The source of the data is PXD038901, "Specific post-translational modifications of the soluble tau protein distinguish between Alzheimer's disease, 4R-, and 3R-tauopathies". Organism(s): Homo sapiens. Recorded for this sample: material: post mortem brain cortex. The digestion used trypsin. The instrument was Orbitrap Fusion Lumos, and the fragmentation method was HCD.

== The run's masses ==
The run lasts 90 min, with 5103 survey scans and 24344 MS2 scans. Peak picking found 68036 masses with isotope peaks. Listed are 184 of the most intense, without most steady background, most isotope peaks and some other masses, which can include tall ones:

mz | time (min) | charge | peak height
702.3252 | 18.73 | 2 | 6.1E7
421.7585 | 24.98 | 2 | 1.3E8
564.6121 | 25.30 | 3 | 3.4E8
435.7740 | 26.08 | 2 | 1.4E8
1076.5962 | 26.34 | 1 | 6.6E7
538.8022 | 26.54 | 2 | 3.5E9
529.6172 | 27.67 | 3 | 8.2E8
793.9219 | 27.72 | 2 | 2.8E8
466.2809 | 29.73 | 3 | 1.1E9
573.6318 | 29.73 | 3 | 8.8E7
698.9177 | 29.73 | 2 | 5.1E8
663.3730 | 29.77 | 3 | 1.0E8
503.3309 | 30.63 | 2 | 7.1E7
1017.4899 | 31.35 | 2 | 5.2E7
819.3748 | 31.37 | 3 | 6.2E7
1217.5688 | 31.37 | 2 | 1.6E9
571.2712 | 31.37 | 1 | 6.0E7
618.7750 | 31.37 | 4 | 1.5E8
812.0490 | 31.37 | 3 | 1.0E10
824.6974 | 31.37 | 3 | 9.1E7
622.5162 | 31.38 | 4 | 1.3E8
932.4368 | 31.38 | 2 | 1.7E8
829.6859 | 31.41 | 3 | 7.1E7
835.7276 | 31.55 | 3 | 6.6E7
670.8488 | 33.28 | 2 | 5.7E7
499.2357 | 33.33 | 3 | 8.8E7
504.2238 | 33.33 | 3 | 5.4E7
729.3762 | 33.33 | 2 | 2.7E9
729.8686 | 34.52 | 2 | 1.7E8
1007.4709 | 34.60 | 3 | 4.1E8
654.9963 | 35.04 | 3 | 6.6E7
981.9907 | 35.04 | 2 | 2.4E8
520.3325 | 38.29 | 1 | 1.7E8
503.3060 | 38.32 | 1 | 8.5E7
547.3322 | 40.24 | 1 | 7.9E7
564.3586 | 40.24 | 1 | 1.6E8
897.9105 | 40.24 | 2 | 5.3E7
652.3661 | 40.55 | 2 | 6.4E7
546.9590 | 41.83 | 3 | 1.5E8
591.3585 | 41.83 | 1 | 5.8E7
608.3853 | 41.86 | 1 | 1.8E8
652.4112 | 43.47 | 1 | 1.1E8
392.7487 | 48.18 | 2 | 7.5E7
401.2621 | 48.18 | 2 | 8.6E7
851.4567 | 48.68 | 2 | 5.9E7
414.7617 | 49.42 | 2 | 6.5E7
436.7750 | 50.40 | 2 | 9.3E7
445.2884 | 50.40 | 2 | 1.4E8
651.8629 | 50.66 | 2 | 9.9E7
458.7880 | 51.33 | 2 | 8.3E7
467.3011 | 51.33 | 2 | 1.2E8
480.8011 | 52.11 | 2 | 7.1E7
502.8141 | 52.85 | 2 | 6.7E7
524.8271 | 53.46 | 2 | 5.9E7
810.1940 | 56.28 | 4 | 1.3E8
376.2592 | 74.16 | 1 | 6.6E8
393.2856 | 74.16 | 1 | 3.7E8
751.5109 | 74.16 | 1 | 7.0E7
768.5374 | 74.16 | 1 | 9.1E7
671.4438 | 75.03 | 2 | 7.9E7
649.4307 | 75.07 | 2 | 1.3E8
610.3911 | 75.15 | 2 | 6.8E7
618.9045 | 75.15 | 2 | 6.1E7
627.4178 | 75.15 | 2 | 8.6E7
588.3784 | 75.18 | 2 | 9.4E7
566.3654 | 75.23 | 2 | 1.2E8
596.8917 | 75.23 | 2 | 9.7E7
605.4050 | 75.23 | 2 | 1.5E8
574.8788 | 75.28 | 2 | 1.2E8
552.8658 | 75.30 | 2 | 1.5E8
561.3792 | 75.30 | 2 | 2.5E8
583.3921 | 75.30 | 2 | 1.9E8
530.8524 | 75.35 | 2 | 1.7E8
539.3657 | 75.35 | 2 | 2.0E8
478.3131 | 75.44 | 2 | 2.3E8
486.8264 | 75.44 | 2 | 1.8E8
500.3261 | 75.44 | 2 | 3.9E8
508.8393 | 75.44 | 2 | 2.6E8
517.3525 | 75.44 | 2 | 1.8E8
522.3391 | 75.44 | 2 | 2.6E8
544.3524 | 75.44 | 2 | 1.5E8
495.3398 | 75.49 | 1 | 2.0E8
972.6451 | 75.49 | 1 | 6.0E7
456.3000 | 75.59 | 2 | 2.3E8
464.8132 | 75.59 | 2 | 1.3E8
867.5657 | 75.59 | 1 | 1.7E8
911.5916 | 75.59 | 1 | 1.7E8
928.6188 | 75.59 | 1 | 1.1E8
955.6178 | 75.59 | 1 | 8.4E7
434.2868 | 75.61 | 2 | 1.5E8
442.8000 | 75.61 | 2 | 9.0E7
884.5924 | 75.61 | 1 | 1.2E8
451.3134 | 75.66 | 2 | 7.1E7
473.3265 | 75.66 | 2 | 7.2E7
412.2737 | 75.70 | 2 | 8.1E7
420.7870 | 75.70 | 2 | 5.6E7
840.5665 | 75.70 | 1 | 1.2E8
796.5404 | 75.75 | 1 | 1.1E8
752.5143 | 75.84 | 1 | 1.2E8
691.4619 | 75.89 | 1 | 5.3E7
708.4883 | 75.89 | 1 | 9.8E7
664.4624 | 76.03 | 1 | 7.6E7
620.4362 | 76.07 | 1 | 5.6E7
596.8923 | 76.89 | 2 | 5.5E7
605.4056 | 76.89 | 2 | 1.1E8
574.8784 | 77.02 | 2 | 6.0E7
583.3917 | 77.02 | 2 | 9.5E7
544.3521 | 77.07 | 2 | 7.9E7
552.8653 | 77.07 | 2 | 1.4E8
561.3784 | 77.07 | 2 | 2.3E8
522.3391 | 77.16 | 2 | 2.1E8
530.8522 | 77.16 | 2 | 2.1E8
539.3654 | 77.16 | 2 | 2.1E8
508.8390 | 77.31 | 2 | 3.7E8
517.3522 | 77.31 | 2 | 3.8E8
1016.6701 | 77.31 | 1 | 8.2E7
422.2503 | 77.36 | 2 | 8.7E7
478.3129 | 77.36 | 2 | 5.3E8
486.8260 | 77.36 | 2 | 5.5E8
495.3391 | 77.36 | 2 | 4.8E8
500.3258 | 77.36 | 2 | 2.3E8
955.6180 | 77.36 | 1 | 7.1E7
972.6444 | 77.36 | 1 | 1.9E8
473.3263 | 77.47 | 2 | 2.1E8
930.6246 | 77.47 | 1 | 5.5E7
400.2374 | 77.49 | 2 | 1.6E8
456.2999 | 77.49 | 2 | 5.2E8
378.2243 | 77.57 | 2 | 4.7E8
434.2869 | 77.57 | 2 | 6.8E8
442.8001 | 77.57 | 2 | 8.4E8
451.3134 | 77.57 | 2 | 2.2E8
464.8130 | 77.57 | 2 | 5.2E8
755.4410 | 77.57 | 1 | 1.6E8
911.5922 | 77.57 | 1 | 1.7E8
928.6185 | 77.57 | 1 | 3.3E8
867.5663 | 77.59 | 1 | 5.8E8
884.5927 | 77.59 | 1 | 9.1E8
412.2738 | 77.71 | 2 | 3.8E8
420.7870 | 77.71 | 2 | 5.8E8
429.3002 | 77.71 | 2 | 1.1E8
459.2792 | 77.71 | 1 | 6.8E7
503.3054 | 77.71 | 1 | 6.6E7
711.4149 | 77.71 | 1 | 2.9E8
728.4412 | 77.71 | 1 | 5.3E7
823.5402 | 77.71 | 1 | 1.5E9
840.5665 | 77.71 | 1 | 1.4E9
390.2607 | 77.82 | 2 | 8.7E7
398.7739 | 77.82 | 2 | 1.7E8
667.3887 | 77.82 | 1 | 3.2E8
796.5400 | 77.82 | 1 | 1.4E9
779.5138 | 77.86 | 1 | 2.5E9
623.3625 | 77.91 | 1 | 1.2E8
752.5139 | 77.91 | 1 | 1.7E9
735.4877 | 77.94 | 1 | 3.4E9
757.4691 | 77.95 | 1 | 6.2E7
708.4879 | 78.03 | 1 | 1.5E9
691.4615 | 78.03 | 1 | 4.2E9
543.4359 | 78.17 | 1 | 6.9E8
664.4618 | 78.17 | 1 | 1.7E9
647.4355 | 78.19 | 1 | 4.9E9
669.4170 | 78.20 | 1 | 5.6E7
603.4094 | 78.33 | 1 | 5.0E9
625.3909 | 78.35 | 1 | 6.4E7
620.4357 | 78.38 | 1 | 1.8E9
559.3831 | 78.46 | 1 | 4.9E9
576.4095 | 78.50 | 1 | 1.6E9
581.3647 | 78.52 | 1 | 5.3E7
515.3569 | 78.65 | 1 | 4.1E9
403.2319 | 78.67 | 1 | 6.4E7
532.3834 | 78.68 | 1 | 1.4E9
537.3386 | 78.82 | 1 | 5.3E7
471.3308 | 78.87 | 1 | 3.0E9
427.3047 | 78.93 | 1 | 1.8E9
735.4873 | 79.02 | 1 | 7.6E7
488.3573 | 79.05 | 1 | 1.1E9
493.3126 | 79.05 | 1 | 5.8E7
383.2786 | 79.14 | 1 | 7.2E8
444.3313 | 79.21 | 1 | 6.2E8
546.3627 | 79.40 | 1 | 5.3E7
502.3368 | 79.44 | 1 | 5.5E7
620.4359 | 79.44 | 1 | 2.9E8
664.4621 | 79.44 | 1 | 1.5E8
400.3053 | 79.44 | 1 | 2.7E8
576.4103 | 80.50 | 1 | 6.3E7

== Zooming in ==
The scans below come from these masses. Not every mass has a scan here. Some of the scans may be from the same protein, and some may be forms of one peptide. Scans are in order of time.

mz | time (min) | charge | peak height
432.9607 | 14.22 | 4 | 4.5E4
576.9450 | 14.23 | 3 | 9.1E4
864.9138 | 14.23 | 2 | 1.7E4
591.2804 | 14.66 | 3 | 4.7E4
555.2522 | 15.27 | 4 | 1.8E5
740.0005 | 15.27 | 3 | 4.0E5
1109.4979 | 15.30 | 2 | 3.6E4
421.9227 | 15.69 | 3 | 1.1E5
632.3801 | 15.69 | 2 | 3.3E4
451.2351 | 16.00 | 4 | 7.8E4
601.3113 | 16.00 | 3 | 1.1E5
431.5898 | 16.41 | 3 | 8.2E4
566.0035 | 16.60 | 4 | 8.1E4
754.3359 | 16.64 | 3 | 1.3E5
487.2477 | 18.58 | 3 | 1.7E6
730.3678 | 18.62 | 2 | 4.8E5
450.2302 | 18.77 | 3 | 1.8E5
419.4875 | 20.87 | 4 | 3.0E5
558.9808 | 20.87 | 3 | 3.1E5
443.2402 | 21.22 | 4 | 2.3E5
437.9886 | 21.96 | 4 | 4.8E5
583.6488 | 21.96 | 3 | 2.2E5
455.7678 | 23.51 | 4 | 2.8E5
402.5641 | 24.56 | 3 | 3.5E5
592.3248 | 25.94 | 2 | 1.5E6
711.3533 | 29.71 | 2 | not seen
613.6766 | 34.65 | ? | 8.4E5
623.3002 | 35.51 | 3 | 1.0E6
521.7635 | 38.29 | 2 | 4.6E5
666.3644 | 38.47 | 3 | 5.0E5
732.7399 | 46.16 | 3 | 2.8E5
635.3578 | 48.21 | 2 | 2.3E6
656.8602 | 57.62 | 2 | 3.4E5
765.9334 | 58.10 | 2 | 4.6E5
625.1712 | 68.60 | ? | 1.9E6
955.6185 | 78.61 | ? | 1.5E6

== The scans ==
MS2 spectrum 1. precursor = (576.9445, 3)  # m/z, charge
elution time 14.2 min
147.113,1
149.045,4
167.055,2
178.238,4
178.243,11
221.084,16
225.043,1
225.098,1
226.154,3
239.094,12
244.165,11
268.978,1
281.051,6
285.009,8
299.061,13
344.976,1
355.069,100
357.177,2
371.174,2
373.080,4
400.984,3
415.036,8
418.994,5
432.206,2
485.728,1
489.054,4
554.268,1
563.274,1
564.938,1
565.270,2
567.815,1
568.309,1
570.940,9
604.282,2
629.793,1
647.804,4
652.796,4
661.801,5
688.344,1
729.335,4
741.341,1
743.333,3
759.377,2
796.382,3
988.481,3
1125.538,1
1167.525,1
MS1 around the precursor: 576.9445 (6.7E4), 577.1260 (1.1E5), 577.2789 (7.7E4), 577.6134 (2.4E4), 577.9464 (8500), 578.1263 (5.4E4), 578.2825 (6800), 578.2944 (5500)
Putative peptide: HSEHIHTQAGSHYPK
Estimated confidence: confident, 99%
What each peak is: 147.113: y1; 225.098: b2; 226.154: y2-H2O; 244.165: y2; 371.174: b6²⁺; 485.728: b8²⁺; 554.268: y10-H2O²⁺; 563.274: y10²⁺; 570.940: prec-H2O³⁺; 604.282: b5; 652.796: b12-H2O²⁺; 661.801: b12²⁺; 688.344: y6; 741.341: b6; 743.333: b13²⁺; 759.377: y7; 796.382: y14²⁺; 988.481: y9; 1125.538: y10; 1167.525: b11-H2O

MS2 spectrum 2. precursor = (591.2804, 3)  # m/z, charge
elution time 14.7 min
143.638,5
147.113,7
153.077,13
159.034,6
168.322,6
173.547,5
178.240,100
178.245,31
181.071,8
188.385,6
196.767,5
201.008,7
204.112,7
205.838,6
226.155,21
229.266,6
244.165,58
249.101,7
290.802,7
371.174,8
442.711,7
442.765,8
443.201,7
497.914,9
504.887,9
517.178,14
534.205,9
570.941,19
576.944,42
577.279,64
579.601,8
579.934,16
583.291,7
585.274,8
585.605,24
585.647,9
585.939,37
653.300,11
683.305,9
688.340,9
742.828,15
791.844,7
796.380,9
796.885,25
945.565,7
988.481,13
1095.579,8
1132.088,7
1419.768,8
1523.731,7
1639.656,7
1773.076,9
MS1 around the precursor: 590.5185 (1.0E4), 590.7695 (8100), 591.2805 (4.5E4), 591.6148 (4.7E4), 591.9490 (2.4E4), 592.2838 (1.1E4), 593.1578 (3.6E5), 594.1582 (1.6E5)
Compared with scan 1, this peptide measures about 43.01 Da heavier. The peaks in common include that scan's y1, y2, y6, y9 and y14²⁺. Moved by the same mass, divided by the ion's charge: scan 1's b12²⁺ to 683.305.
Putative peptide: [Carbamyl]-HSEHIHTQAGSHYPK
Estimated confidence: likely, 65%
Alternative assignments: another sequence or form, unlikely, 35%
What each peak is: 147.113: y1; 153.077: a1; 181.071: b1; 226.155: y2-H2O; 244.165: y2; 443.201: b7²⁺; 534.205: b4; 585.274: prec-H2O³⁺; 585.605: prec-NH3³⁺; 585.939: prec-NH3³⁺ M+1; 683.305: b12²⁺; 688.340: y6; 796.380: y14²⁺; 988.481: y9

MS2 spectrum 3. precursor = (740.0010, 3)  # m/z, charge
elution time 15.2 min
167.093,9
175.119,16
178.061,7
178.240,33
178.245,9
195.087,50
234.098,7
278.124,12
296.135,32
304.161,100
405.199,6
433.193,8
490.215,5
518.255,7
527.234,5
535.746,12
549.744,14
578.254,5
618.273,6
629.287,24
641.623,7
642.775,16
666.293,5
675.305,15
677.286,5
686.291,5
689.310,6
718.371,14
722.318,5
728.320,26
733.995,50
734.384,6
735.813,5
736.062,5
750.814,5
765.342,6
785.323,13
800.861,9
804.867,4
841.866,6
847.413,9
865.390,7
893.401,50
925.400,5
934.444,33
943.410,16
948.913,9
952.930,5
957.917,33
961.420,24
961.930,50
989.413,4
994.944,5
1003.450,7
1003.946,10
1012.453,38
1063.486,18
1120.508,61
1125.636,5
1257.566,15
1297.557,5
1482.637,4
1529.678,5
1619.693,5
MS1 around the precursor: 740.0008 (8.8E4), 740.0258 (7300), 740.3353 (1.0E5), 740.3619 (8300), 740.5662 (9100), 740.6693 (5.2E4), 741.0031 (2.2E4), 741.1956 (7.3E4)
Putative peptide: GHTHGQAGSQHGESESIVDER
Estimated confidence: confident, 99%
What each peak is: 167.093: a2; 175.119: y1; 195.087: b2; 278.124: b3-H2O; 296.135: b3; 304.161: y2; 405.199: a4; 433.193: b4; 490.215: b5; 518.255: y4; 549.744: b11²⁺; 578.254: b12²⁺; 618.273: b6; 629.287: y11²⁺; 641.623: y18³⁺; 642.775: b13²⁺; 675.305: y19³⁺; 677.286: b14-H2O²⁺; 686.291: b14²⁺; 689.310: b7; 718.371: y6; 728.320: b8-H2O; 733.995: prec-H2O³⁺; 750.814: b15²⁺; 765.342: y14²⁺; 785.323: b16-H2O²⁺; 800.861: y15²⁺; 841.866: b17-H2O²⁺; 847.413: y7; 893.401: y17²⁺; 934.444: y8; 943.410: b10-H2O; 948.913: b19-H2O²⁺; 952.930: y18-H2O²⁺; 957.917: b19²⁺; 961.420: b10; 961.930: y18²⁺; 1003.450: y19-H2O²⁺; 1003.946: y19-NH3²⁺; 1012.453: y19²⁺; 1063.486: y9; 1120.508: y10; 1257.566: y11; 1529.678: y14

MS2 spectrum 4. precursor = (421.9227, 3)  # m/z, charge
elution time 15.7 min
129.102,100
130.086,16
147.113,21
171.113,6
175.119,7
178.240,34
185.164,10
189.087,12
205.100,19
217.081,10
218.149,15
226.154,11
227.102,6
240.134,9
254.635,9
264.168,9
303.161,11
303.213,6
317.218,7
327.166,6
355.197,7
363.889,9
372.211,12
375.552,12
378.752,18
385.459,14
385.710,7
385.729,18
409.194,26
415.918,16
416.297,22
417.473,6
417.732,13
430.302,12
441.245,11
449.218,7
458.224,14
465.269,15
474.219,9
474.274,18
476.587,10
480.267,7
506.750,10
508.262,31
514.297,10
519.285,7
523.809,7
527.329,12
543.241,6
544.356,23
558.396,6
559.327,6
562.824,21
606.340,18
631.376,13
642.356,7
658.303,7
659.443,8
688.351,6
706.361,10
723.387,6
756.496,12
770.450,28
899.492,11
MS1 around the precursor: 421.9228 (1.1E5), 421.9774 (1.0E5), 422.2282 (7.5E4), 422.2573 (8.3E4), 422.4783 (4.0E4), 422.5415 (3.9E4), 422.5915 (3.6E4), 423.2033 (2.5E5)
Putative peptide: HRDVPTKLVAK
Estimated confidence: confident, 99%
What each peak is: 129.102: y1-H2O; 130.086: y1-NH3; 147.113: y1; 205.100: b3²⁺; 218.149: y2; 254.635: b4²⁺; 303.161: b5²⁺; 317.218: y3; 378.752: y7²⁺; 409.194: b3; 415.918: prec-H2O³⁺; 417.732: b7²⁺; 430.302: y4; 465.269: b8-H2O²⁺; 474.274: b8²⁺; 480.267: a4; 508.262: b4; 523.809: b9²⁺; 558.396: y5; 559.327: b10²⁺; 659.443: y6; 688.351: b6-H2O; 706.361: b6; 756.496: y7

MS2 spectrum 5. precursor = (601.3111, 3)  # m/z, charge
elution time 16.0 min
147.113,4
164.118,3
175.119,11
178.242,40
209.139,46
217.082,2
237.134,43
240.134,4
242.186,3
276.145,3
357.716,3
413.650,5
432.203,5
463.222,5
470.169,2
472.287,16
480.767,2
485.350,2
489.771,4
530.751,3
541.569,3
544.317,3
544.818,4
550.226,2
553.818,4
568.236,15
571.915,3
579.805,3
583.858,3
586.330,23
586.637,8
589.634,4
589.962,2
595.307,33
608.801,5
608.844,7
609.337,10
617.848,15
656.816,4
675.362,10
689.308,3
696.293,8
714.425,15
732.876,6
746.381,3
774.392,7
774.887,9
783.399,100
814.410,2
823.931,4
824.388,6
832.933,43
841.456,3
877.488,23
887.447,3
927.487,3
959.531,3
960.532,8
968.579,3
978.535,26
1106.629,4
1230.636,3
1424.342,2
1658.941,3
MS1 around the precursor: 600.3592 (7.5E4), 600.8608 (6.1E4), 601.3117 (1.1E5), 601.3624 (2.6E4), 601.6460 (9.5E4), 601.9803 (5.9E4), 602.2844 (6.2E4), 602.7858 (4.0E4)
Putative peptide: HVTDDQKTYKNPSLR
Estimated confidence: confident, 99%
What each peak is: 175.119: y1; 209.139: a2; 217.082: int. TD; 237.134: b2; 357.716: y6²⁺; 463.222: b8²⁺; 472.287: y4; 480.767: y8-H2O²⁺; 489.771: y8²⁺; 544.818: y9-H2O²⁺; 550.226: b5-H2O; 553.818: y9²⁺; 568.236: b5; 586.330: y5; 595.307: prec-H2O³⁺; 608.801: b10²⁺; 608.844: y10-H2O²⁺; 609.337: y10-NH3²⁺; 617.848: y10²⁺; 656.816: b11-H2O²⁺; 675.362: y11²⁺; 696.293: b6; 714.425: y6; 732.876: y12²⁺; 774.392: y13-H2O²⁺; 774.887: y13-NH3²⁺; 783.399: y13²⁺; 814.410: b14²⁺; 823.931: y14-H2O²⁺; 824.388: b7; 832.933: y14²⁺; 877.488: y7; 960.532: y8-H2O; 978.535: y8; 1106.629: y9

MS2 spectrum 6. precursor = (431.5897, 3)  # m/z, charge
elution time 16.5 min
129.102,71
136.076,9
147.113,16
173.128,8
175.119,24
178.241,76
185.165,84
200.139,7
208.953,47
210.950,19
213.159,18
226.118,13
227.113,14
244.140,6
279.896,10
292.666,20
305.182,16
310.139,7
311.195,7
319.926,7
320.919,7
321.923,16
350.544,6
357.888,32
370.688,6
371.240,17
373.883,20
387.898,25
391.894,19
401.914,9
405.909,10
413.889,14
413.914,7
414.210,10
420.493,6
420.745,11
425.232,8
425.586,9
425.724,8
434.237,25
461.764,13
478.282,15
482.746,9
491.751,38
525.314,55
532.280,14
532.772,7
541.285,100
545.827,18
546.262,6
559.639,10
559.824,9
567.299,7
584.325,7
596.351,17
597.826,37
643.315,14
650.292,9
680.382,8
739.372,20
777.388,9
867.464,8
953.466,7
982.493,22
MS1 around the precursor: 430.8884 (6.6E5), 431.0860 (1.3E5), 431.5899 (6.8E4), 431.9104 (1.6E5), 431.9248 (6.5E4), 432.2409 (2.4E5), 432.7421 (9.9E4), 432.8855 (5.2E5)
Putative peptide: SRPSRIPQPVR
Estimated confidence: confident, 99%
What each peak is: 175.119: y1; 227.113: b2-NH3; 244.140: b2; 292.666: b5²⁺; 350.544: y9³⁺; 371.240: y3; 425.586: prec-H2O³⁺; 461.764: b8²⁺; 525.314: y9²⁺; 559.824: b10²⁺; 567.299: b5-NH3; 584.325: b5; 596.351: y5; 680.382: b6-NH3
Likely interfering peptide: VIVDKYRDGTK (3+, m/z 431.91): 147.113: y1; 213.159: b2; 305.182: y3; 739.372: y6; 867.464: y7; 982.493: y8

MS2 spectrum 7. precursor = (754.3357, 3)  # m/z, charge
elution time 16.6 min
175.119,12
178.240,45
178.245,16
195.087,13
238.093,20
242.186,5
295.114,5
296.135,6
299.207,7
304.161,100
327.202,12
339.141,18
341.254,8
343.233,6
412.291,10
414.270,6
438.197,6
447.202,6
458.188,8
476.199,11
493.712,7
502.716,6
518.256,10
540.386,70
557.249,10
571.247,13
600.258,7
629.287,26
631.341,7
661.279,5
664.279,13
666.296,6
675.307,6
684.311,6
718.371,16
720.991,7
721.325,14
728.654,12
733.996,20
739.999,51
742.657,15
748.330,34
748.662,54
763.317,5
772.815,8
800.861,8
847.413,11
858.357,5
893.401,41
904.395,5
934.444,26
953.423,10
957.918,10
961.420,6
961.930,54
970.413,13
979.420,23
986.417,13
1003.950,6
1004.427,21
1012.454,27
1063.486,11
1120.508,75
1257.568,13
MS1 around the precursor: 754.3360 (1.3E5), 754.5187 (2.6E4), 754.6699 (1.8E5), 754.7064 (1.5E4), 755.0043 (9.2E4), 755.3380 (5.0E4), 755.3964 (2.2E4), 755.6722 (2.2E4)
Against scan 3, this peptide measures about 43.00 Da heavier. The peaks in common include scan 3's y10, y11, y11²⁺, y15²⁺, y17²⁺, y18²⁺, y19²⁺ and y19³⁺. Moved by the same mass: scan 3's b2 to 238.093, b3 to 339.141, b4 to 476.199, b6 to 661.279, b10 to 1004.427.
Putative peptide: [Carbamyl]-GHTHGQAGSQHGESESIVDER
Estimated confidence: probable, 85%
Alternative assignments: another sequence or form, unlikely, 15%
What each peak is: 175.119: y1; 195.087: int. HG; 238.093: b2; 296.135: int. THG; 304.161: y2; 339.141: b3; 458.188: b4-H2O; 476.199: b4; 493.712: b10-H2O²⁺; 502.716: b10²⁺; 518.256: y4; 571.247: b11²⁺; 629.287: y11²⁺; 631.341: y5; 661.279: b6; 664.279: b13²⁺; 675.307: y19³⁺; 684.311: y12-H2O²⁺; 718.371: y6; 720.991: y20³⁺; 721.325: y20³⁺ M+1; 748.330: prec-H2O³⁺; 748.662: prec-NH3³⁺; 763.317: b15-H2O²⁺; 800.861: y15²⁺; 847.413: y7; 858.357: b9-H2O; 893.401: y17²⁺; 934.444: y8; 953.423: y18-NH3²⁺; 961.930: y18²⁺; 970.413: b19-H2O²⁺; 979.420: b19²⁺; 986.417: b10-H2O; 1003.950: y19-NH3²⁺; 1004.427: b10; 1012.454: y19²⁺; 1063.486: y9; 1120.508: y10; 1257.568: y11

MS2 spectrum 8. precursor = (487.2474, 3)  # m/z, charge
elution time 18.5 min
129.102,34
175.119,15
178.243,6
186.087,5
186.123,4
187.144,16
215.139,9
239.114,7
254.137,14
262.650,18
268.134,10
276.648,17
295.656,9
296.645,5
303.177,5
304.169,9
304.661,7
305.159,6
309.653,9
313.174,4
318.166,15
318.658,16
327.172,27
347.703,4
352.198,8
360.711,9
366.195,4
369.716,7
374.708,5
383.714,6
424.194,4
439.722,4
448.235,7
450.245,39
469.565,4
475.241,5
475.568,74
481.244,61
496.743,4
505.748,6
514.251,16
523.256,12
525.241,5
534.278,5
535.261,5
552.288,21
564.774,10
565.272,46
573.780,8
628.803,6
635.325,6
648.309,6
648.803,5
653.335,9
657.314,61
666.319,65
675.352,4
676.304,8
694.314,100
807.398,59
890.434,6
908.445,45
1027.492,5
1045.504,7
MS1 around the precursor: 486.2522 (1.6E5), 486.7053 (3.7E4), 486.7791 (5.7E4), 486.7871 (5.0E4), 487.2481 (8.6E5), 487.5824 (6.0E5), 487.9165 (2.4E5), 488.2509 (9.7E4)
Putative peptide: KGQTHTLEDFQR
Estimated confidence: confident, 99%
What each peak is: 175.119: y1; 186.087: int. GQ; 186.123: b2; 187.144: int. TL-CO; 215.139: int. TL; 239.114: int. TH; 268.134: b5-NH3²⁺; 276.648: b5²⁺; 303.177: y2; 318.166: b6-H2O²⁺; 318.658: b6-NH3²⁺; 327.172: b6²⁺; 352.198: int. HTL; 374.708: b7-H2O²⁺; 383.714: b7²⁺; 424.194: int. GQTH; 439.722: b8-NH3²⁺; 448.235: b8²⁺; 450.245: y3; 481.244: prec-H2O³⁺; 496.743: b9-H2O²⁺; 505.748: b9²⁺; 514.251: y8-H2O²⁺; 523.256: y8²⁺; 534.278: b5-H2O; 535.261: b5-NH3; 552.288: b5; 564.774: y9-H2O²⁺; 565.272: y4; 573.780: y9²⁺; 628.803: y10-H2O²⁺; 635.325: b6-H2O; 653.335: b6; 657.314: y11-H2O²⁺; 666.319: y11²⁺; 676.304: y5-H2O; 694.314: y5; 807.398: y6; 890.434: y7-H2O; 908.445: y7; 1027.492: y8-H2O; 1045.504: y8

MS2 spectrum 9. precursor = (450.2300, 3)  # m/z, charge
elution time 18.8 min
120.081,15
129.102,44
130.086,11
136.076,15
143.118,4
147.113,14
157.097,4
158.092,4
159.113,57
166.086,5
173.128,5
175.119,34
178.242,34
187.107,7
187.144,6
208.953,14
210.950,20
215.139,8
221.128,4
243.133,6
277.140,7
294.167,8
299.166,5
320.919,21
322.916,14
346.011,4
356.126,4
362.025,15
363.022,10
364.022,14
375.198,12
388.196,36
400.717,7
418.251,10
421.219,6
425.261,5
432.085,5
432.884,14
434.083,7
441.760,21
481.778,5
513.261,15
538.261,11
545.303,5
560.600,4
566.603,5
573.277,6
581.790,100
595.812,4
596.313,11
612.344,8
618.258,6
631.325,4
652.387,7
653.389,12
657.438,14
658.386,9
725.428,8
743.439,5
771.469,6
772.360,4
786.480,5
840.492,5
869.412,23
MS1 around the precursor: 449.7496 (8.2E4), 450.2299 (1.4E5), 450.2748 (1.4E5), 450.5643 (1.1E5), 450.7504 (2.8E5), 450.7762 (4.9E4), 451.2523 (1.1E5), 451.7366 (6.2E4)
Putative peptide: SVHRPSFYAER
Estimated confidence: confident, 99%
What each peak is: 120.081: Imm-F; 136.076: Imm-Y; 158.092: y1-NH3; 159.113: a2; 175.119: y1; 187.107: b2; 375.198: y3; 388.196: y9³⁺; 421.219: y10³⁺; 513.261: y8²⁺; 538.261: y4; 573.277: y9-NH3²⁺; 581.790: y9²⁺; 631.325: y10²⁺; 772.360: y6; 869.412: y7

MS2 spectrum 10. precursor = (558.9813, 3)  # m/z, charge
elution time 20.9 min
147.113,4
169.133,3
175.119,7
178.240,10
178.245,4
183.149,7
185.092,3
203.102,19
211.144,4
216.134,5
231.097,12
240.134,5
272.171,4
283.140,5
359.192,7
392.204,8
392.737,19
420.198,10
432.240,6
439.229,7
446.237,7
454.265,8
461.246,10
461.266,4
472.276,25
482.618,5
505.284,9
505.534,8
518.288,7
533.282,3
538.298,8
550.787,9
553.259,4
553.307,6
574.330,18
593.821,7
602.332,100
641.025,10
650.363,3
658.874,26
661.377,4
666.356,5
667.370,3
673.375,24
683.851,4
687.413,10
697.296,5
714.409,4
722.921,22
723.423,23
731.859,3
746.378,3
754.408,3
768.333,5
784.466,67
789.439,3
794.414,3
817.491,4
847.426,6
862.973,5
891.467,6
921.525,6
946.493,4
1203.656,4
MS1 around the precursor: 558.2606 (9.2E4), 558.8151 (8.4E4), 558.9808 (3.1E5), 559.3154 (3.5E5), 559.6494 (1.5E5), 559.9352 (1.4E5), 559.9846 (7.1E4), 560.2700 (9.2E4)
Putative peptide: TEKLPANHPLLTGQR
Estimated confidence: confident, 99%
What each peak is: 175.119: y1; 183.149: int. LP-CO; 203.102: a2; 211.144: int. LP; 231.097: b2; 283.140: int. PAN; 359.192: b3; 392.737: y7²⁺; 420.198: int. PANH; 446.237: b8²⁺; 454.265: b4-H2O; 461.246: y4; 461.266: y8²⁺; 472.276: b4; 518.288: y9²⁺; 553.307: prec-NH3³⁺; 574.330: y5; 593.821: y11-NH3²⁺; 602.332: y11²⁺; 650.363: y12-NH3²⁺; 658.874: y12²⁺; 687.413: y6; 714.409: y13-NH3²⁺; 722.921: y13²⁺; 723.423: y13²⁺ M+1; 754.408: b7; 784.466: y7; 891.467: b8; 921.525: y8; 1203.656: y11

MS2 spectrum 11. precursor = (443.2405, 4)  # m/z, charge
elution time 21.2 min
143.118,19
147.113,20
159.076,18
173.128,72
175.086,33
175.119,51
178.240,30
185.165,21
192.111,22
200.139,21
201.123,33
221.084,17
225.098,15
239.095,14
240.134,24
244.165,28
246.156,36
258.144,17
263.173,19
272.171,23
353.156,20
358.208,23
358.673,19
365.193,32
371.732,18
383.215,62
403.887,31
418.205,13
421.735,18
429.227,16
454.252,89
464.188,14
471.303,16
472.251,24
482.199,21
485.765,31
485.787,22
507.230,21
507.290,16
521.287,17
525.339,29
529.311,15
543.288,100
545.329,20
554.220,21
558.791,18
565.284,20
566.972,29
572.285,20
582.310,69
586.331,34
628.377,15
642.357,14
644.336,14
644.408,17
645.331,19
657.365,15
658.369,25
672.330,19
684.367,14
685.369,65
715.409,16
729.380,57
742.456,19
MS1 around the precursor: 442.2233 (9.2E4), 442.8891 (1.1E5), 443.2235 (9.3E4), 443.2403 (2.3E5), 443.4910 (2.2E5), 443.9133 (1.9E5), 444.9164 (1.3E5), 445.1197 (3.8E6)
Putative peptide: ASLRDEKGALFQAHAR
Estimated confidence: confident, 99%
What each peak is: 159.076: b2; 173.128: int. SL-CO; 175.119: y1; 192.111: y3²⁺; 201.123: int. SL; 240.134: int. EK-H2O; 244.165: a3; 246.156: y2; 258.144: int. EK; 365.193: y6²⁺; 383.215: y3; 421.735: y7²⁺; 429.227: b8²⁺; 454.252: y4; 472.251: int. SLRD; 485.765: y9²⁺; 521.287: b10²⁺; 543.288: b5; 565.284: y5-NH3; 566.972: y15³⁺; 582.310: y5; 644.336: a6; 672.330: b6; 685.369: b13-H2O²⁺; 729.380: y6

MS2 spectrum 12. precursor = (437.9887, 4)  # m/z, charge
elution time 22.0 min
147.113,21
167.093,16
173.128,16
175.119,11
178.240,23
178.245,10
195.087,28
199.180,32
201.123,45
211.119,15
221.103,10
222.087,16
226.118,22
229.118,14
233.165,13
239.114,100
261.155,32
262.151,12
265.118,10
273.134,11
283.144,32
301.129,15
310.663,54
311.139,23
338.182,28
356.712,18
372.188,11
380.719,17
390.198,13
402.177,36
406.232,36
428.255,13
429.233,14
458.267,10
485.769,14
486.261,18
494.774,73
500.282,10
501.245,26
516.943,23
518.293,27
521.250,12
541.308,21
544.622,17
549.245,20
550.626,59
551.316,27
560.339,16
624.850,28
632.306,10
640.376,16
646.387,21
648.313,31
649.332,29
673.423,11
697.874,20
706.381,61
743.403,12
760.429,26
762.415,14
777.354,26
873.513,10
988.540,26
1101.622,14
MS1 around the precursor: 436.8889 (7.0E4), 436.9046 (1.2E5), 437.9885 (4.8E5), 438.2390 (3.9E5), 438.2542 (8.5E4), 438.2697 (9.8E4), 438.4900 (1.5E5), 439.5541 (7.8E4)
Putative peptide: VTHYFIDLNKKENK
Estimated confidence: confident, 99%
What each peak is: 147.113: y1; 173.128: a2; 201.123: b2; 211.119: int. TH-CO; 221.103: int. TH-H2O; 229.118: int. ID; 239.114: int. TH; 261.155: y2; 273.134: int. HY-CO; 283.144: int. YF-CO; 301.129: int. HY; 311.139: int. YF; 338.182: b3; 372.188: y3-H2O; 380.719: y6²⁺; 390.198: y3; 402.177: int. THY; 428.255: y7-H2O²⁺; 485.769: y8-H2O²⁺; 494.774: y8²⁺; 500.282: y4-H2O; 501.245: b4; 516.943: y12³⁺; 518.293: y4; 549.245: int. THYF; 550.626: y13³⁺; 551.316: y9²⁺; 624.850: y10²⁺; 646.387: y5; 648.313: b5; 697.874: y11-NH3²⁺; 706.381: y11²⁺; 743.403: y6-NH3; 760.429: y6; 873.513: y7; 988.540: y8; 1101.622: y9

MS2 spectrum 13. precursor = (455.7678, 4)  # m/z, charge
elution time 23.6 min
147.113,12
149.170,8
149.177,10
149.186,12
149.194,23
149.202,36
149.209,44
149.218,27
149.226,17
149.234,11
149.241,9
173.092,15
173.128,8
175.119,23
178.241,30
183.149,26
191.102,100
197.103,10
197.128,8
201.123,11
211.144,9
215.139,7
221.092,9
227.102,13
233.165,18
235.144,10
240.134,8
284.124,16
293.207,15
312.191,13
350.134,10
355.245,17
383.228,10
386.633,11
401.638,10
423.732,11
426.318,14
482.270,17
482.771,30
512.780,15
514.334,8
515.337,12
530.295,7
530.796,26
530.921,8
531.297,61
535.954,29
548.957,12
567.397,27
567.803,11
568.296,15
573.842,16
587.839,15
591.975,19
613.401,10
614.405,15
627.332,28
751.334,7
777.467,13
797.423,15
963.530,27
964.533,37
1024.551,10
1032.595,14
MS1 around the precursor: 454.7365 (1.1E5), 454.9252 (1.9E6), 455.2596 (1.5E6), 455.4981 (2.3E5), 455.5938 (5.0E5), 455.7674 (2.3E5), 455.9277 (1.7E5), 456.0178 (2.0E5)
Putative peptide: RVVVITQNIDELHRK
Estimated confidence: probable, 90%
What each peak is: 147.113: y1; 355.245: b3; 512.780: y8²⁺; 567.397: b5; 567.803: y9-H2O²⁺; 568.296: y9-NH3²⁺; 627.332: y10²⁺; 797.423: y6; 1024.551: y8

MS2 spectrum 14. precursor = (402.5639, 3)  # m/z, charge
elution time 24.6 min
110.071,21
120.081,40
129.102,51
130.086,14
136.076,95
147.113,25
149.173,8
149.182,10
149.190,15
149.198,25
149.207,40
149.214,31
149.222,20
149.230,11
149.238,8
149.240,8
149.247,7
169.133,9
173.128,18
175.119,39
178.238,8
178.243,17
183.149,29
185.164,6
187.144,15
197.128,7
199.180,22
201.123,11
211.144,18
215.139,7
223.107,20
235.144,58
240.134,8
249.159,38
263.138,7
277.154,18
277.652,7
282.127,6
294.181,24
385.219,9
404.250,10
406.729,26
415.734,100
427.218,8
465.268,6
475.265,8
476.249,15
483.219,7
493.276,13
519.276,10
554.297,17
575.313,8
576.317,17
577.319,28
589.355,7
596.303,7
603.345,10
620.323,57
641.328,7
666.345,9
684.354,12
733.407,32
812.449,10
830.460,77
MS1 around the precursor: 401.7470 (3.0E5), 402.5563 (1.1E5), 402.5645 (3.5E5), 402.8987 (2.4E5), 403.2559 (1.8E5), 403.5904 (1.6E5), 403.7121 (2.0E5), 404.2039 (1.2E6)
Putative peptide: IYVPLTDKEK
Estimated confidence: confident, 99%
What each peak is: 129.102: y1-H2O; 130.086: y1-NH3; 136.076: Imm-Y; 147.113: y1; 249.159: a2; 277.154: b2; 404.250: y3; 406.729: y7-H2O²⁺; 415.734: y7²⁺; 427.218: int. PLTD; 465.268: y8²⁺; 519.276: y4; 603.345: prec²⁺; 620.323: y5; 684.354: int. PLTDKE; 733.407: y6; 812.449: y7-H2O; 830.460: y7

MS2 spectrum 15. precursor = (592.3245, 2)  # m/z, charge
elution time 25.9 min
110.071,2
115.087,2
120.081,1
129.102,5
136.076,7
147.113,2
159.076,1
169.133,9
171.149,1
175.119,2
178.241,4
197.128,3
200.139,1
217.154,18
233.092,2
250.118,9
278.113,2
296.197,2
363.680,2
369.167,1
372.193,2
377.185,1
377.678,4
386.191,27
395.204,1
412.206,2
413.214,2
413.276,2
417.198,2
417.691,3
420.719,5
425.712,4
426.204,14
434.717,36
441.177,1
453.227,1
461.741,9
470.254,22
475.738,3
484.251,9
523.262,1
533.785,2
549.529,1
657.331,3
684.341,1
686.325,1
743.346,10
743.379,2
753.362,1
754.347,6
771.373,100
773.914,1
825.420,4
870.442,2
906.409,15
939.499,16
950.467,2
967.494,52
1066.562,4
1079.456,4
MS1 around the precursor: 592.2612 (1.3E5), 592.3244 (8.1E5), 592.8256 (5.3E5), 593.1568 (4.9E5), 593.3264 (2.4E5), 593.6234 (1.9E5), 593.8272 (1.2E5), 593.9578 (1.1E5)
Putative peptide: SAIRDNNPVVV
Estimated confidence: confident, 99%
What each peak is: 159.076: b2; 169.133: int. PV-CO; 197.128: int. PV; 217.154: y2; 296.197: int. PVV; 377.185: b7-H2O²⁺; 377.678: b7-NH3²⁺; 386.191: b7²⁺; 413.276: y4; 425.712: b8-H2O²⁺; 426.204: b8-NH3²⁺; 434.717: b8²⁺; 475.738: b9-NH3²⁺; 484.251: b9²⁺; 533.785: b10²⁺; 657.331: b6; 743.379: a7; 753.362: b7-H2O; 754.347: b7-NH3; 771.373: b7; 939.499: a9; 950.467: b9-NH3; 967.494: b9; 1066.562: b10

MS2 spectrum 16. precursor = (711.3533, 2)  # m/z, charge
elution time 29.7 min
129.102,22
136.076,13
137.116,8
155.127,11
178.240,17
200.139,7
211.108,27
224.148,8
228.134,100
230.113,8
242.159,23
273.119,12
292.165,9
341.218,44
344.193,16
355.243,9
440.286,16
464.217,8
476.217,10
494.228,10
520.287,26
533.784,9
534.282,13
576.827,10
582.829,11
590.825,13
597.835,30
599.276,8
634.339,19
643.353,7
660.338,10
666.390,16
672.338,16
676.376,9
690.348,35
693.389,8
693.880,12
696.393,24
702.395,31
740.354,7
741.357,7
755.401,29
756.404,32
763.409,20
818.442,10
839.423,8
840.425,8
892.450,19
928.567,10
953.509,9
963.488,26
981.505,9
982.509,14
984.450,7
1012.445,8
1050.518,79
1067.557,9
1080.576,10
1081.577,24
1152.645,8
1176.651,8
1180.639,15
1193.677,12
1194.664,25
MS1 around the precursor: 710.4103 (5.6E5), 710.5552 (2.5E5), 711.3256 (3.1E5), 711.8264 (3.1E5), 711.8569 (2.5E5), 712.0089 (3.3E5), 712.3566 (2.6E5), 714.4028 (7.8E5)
Putative peptide: SGAGVSAESGVPTFR
Estimated confidence: confident, 99%
What each peak is: 273.119: b4; 520.287: y4; 676.376: y6; 763.409: y7; 892.450: y8; 963.488: y9; 1050.518: y10

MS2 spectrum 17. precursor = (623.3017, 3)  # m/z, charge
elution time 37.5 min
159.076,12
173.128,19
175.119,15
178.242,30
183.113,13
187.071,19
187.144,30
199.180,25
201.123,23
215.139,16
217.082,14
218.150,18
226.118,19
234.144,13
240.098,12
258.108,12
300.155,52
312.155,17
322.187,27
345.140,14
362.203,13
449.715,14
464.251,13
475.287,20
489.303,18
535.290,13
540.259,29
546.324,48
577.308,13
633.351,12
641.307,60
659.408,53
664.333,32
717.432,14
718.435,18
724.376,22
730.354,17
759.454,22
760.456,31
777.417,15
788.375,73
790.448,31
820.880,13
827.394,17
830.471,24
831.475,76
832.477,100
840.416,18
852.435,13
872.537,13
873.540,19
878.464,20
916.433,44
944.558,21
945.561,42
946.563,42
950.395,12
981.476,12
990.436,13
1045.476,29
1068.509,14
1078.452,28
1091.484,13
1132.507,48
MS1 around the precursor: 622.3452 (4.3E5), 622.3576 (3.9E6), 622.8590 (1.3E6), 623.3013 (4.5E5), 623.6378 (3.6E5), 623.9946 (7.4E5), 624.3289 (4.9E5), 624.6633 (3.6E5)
Putative peptide: MSMKEVDEQMLAIQSK
Estimated confidence: probable, 90%
What each peak is: 234.144: y2; 362.203: y3; 475.287: y4; 546.324: y5; 659.408: y6; 790.448: y7; 950.395: b8; 1078.452: b9

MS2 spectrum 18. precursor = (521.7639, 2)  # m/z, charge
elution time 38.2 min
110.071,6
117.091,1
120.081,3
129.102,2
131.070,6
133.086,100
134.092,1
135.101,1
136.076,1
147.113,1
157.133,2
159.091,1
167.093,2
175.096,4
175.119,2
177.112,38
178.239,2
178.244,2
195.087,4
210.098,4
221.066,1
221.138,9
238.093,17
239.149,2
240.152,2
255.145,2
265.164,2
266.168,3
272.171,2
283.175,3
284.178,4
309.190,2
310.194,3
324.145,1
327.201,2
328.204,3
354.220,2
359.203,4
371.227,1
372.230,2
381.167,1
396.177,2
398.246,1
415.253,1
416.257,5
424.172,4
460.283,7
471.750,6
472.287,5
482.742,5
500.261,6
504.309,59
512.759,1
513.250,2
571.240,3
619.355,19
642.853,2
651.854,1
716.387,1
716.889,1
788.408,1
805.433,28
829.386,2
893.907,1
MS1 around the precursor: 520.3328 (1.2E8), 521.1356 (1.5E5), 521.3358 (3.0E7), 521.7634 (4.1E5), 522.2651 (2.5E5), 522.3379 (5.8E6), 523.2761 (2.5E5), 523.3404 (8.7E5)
Putative peptide: [Carbamyl]-GHWFLSPR
Estimated confidence: probable, 85%
Alternative assignments: another sequence or form, unlikely, 15%
What each peak is: 110.071: Imm-H; 120.081: Imm-F; 159.091: Imm-W; 175.119: y1; 210.098: a2; 238.093: b2; 255.145: y2-NH3; 272.171: y2; 359.203: y3; 396.177: a3; 424.172: b3; 471.750: y7²⁺; 472.287: y4; 512.759: prec-H2O²⁺; 513.250: prec-NH3²⁺; 571.240: b4; 619.355: y5; 788.408: y6-NH3; 805.433: y6

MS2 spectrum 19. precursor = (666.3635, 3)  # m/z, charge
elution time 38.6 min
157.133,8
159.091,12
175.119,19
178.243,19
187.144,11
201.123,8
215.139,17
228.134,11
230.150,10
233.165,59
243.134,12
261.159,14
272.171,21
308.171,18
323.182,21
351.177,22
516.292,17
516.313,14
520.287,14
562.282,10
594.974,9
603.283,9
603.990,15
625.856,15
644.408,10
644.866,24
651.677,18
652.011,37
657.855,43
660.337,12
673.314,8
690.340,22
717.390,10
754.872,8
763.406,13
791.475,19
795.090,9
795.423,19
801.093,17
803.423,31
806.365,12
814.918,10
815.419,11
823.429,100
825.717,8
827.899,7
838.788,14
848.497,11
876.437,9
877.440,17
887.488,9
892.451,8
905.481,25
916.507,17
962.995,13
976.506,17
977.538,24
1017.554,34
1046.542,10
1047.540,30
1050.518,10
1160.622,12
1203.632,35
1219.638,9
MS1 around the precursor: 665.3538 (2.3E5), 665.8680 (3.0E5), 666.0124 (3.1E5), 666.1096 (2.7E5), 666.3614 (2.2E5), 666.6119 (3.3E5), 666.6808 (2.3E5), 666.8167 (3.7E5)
Relative to scan 16, the neutral mass is about 575.38 Da heavier. Shared peaks include that scan's y4, y7, y8 and y10. Moved by the same mass: that scan's b4 to 848.497 (b9 here).
Putative peptide: HIVIISGAGVSAESGVPTFR
Estimated confidence: probable, 90%
What each peak is: 175.119: y1; 520.287: y4; 763.406: y7; 791.475: b8; 848.497: b9; 892.451: y8; 1050.518: y10

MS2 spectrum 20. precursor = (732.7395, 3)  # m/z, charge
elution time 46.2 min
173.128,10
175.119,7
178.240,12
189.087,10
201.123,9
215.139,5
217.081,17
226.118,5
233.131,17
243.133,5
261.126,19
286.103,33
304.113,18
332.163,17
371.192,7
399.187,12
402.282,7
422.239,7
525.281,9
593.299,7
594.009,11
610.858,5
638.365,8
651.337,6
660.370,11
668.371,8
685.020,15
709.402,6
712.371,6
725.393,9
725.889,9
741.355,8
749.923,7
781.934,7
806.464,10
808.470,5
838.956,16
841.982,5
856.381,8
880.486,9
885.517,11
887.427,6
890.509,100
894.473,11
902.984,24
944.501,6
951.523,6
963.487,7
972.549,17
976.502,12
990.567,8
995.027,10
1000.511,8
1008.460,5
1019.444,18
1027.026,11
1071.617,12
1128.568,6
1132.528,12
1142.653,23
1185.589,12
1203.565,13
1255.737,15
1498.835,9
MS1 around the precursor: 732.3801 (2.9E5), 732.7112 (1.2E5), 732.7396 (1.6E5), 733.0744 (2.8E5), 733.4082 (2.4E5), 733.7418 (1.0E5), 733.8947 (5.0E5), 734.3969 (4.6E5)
Putative peptide: SESIPALGWIAVSPKPGPYVK
Estimated confidence: confident, 99%
What each peak is: 173.128: int. SI-CO; 189.087: a2; 201.123: int. SI; 217.081: b2; 286.103: b3-H2O; 304.113: b3; 399.187: b4-H2O; 525.281: int. PALGW; 638.365: int. PALGWI; 660.370: y6; 749.923: y14²⁺; 806.464: y15²⁺; 841.982: y16²⁺; 885.517: y8; 890.509: y17²⁺; 972.549: y9; 990.567: y19²⁺; 1071.617: y10; 1142.653: y11; 1255.737: y12; 1498.835: y14

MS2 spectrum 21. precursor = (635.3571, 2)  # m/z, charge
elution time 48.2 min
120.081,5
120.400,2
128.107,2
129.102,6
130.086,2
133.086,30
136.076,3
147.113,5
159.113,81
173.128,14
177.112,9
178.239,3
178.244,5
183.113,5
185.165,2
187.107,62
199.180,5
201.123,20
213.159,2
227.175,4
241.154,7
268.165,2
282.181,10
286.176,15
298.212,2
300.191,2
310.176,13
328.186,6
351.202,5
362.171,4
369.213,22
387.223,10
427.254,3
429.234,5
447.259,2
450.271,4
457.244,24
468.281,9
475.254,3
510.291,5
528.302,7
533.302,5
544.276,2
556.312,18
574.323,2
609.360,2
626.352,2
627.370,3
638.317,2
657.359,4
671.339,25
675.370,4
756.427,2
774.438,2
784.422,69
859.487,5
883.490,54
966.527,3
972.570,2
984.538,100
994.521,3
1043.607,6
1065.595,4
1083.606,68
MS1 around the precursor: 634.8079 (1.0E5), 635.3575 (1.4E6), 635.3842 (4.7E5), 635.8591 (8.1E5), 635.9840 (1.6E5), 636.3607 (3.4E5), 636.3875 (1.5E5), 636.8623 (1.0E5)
Putative peptide: SVVTVIDVFYK
Estimated confidence: confident, 99%
What each peak is: 120.081: Imm-F; 129.102: y1-H2O; 130.086: y1-NH3; 136.076: Imm-Y; 147.113: y1; 159.113: a2; 173.128: int. VT-CO; 183.113: int. VT-H2O; 185.165: int. VI-CO; 187.107: b2; 201.123: int. VT; 213.159: int. VI; 268.165: b3-H2O; 282.181: int. VVT-H2O; 286.176: b3; 300.191: int. VVT; 310.176: y2; 328.186: int. VID; 362.171: int. DVF; 369.213: b4-H2O; 387.223: b4; 427.254: int. VIDV; 429.234: int. TVID; 457.244: y3; 468.281: b5-H2O; 475.254: int. IDVF; 533.302: y9-H2O²⁺; 556.312: y4; 626.352: prec-H2O²⁺; 671.339: y5; 784.422: y6; 883.490: y7; 966.527: y8-H2O; 984.538: y8; 1065.595: y9-H2O; 1083.606: y9

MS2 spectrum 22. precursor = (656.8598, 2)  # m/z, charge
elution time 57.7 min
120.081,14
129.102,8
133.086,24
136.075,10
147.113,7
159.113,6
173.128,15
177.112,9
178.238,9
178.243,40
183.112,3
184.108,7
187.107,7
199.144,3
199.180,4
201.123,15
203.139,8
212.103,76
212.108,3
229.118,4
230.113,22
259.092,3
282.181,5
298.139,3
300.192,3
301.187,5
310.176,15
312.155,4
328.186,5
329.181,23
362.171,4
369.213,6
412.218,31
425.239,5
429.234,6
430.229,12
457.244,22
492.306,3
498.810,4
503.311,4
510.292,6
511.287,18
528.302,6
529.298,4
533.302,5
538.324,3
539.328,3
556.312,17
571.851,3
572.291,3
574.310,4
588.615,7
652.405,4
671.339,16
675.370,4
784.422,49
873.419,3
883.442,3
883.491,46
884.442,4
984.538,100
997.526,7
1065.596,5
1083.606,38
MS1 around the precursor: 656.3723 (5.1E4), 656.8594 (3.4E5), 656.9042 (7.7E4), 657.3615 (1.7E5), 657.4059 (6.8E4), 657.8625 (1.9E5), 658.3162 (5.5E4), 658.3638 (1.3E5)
Against scan 21, this peptide measures about 43.01 Da heavier. Shared peaks include that scan's y2, y3, y4, y5, y6, y7, y8 and y9. Moved by the same mass: that scan's b2 to 230.113, b3 to 329.181, b4 to 430.229.
Putative peptide: [Carbamyl]-SVVTVIDVFYK
Estimated confidence: probable, 85%
Alternative assignments: another sequence or form, unlikely, 15%
What each peak is: 120.081: Imm-F; 129.102: y1-H2O; 136.075: Imm-Y; 147.113: y1; 173.128: int. VT-CO; 183.112: int. VT-H2O; 199.144: int. VV; 201.123: int. VT; 212.103: b2-H2O; 229.118: int. ID; 230.113: b2; 282.181: int. VVT-H2O; 300.192: int. VVT; 301.187: a3; 310.176: y2; 328.186: int. VID; 329.181: b3; 362.171: int. DVF; 412.218: b4-H2O; 429.234: int. TVID; 430.229: b4; 457.244: y3; 511.287: b5-H2O; 529.298: b5; 533.302: y9-H2O²⁺; 556.312: y4; 671.339: y5; 784.422: y6; 883.491: y7; 984.538: y8; 1065.596: y9-H2O; 1083.606: y9

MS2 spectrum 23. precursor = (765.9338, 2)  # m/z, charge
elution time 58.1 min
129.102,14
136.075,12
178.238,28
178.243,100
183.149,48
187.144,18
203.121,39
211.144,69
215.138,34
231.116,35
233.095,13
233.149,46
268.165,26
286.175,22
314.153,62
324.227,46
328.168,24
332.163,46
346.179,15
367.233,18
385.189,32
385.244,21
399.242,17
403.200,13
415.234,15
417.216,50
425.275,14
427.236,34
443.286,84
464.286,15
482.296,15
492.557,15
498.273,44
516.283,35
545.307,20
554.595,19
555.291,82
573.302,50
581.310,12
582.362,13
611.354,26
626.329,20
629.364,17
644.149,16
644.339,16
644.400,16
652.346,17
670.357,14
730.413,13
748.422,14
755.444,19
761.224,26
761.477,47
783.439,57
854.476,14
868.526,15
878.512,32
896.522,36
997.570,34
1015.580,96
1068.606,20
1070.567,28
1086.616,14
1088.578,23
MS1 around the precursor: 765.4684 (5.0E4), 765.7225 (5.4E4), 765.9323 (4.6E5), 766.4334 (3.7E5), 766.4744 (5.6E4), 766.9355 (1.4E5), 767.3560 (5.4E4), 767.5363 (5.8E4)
Putative peptide: VMTIAPGLFGTPLLT
Estimated confidence: confident, 99%
What each peak is: 183.149: int. PL-CO; 203.121: a2; 211.144: int. PL; 215.138: y2-H2O; 231.116: b2; 233.095: int. MT; 233.149: y2; 268.165: int. PGL; 286.175: int. TIA; 314.153: b3-H2O; 324.227: int. PLL; 328.168: int. MTI-H2O; 332.163: b3; 346.179: int. MTI; 415.234: int. PGLF; 417.216: int. MTIA; 425.275: y4-H2O; 427.236: b4-H2O; 443.286: y4; 498.273: b5-H2O; 516.283: b5; 573.302: int. PGLFGT; 652.346: b7-H2O; 670.357: b7; 730.413: y7-H2O; 748.422: y7; 755.444: a8; 783.439: b8; 997.570: y10-H2O; 1015.580: y10; 1068.606: y11-H2O; 1070.567: b11-H2O; 1086.616: y11; 1088.578: b11

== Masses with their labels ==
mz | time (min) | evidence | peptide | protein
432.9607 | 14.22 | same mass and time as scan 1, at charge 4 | HSEHIHTQAGSHYPK | FLG2
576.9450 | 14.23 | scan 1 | HSEHIHTQAGSHYPK | FLG2
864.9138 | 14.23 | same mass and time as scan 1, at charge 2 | HSEHIHTQAGSHYPK | FLG2
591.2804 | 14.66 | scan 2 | [Carbamyl]-HSEHIHTQAGSHYPK (uncertain) | FLG2, if the peptide is right
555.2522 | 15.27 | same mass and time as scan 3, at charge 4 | GHTHGQAGSQHGESESIVDER | FLG2
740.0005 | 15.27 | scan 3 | GHTHGQAGSQHGESESIVDER | FLG2
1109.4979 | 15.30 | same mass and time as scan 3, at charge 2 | GHTHGQAGSQHGESESIVDER | FLG2
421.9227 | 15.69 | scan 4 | HRDVPTKLVAK | PHYHIP
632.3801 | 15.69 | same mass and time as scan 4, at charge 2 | HRDVPTKLVAK | PHYHIP
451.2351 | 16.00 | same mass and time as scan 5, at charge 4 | HVTDDQKTYKNPSLR | CAP2
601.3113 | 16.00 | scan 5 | HVTDDQKTYKNPSLR | CAP2
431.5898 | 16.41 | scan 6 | SRPSRIPQPVR | TRIO
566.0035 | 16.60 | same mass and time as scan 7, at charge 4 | [Carbamyl]-GHTHGQAGSQHGESESIVDER | FLG2
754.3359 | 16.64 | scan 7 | [Carbamyl]-GHTHGQAGSQHGESESIVDER | FLG2
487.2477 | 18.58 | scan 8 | KGQTHTLEDFQR | HSD17B10
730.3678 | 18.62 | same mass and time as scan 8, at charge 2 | KGQTHTLEDFQR | HSD17B10
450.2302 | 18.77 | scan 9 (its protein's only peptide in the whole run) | SVHRPSFYAER | PIP5K1C (rests on one peptide)
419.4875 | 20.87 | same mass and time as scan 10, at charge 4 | TEKLPANHPLLTGQR | ATP6V1A
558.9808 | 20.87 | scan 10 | TEKLPANHPLLTGQR | ATP6V1A
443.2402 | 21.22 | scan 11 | ASLRDEKGALFQAHAR | ACOT1 (or a close relative)
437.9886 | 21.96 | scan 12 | VTHYFIDLNKKENK | PHYHIP
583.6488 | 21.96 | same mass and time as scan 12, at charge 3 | VTHYFIDLNKKENK | PHYHIP
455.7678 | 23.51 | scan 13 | RVVVITQNIDELHRK | SIRT5
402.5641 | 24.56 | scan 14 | IYVPLTDKEK | PCMT1
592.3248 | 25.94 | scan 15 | SAIRDNNPVVV | PDHB
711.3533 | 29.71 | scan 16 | SGAGVSAESGVPTFR | SIRT5
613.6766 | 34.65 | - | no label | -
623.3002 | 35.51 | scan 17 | MSMKEVDEQMLAIQSK | TUBB3 (or a close relative)
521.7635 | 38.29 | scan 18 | [Carbamyl]-GHWFLSPR | PHYHIP (or a close relative)
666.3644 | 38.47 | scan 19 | HIVIISGAGVSAESGVPTFR | SIRT5
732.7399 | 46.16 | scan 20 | SESIPALGWIAVSPKPGPYVK | CAP2
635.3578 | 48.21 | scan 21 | SVVTVIDVFYK | FLG2
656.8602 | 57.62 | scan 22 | [Carbamyl]-SVVTVIDVFYK | FLG2
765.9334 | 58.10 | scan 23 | VMTIAPGLFGTPLLT | HSD17B10
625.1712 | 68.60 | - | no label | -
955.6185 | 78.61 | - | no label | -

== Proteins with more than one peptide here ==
- Scans 1, 3, 7, 21 and 22: 3 peptides of Filaggrin-2 (FLG2, Q5D862). These scans cover residues 7-17, 1288-1302 and 1823-1843 of its 2391 residues. Scan 2 may belong here too.
- Scans 4, 12 and 18: 3 peptides of Phytanoyl-CoA hydroxylase-interacting protein (PHYHIP, Q92561). These scans cover residues 34-47, 54-64 and 74-81 of its 330 residues. 1 of the peptides could also come from a close relative.
- Scans 5 and 20: 2 peptides of Adenylyl cyclase-associated protein 2 (CAP2, P40123). These scans cover residues 137-157 and 279-293 of its 477 residues.
- Scans 8 and 23: 2 peptides of 3-hydroxyacyl-CoA dehydrogenase type-2 (HSD17B10, Q99714). These scans cover residues 105-116 and 193-207 of its 261 residues.
- Scans 13, 16 and 19: 3 peptides of NAD-dependent protein deacylase sirtuin-5, mitochondrial (SIRT5, Q9NXA8). These scans cover residues 52-71 and 134-148 of its 310 residues.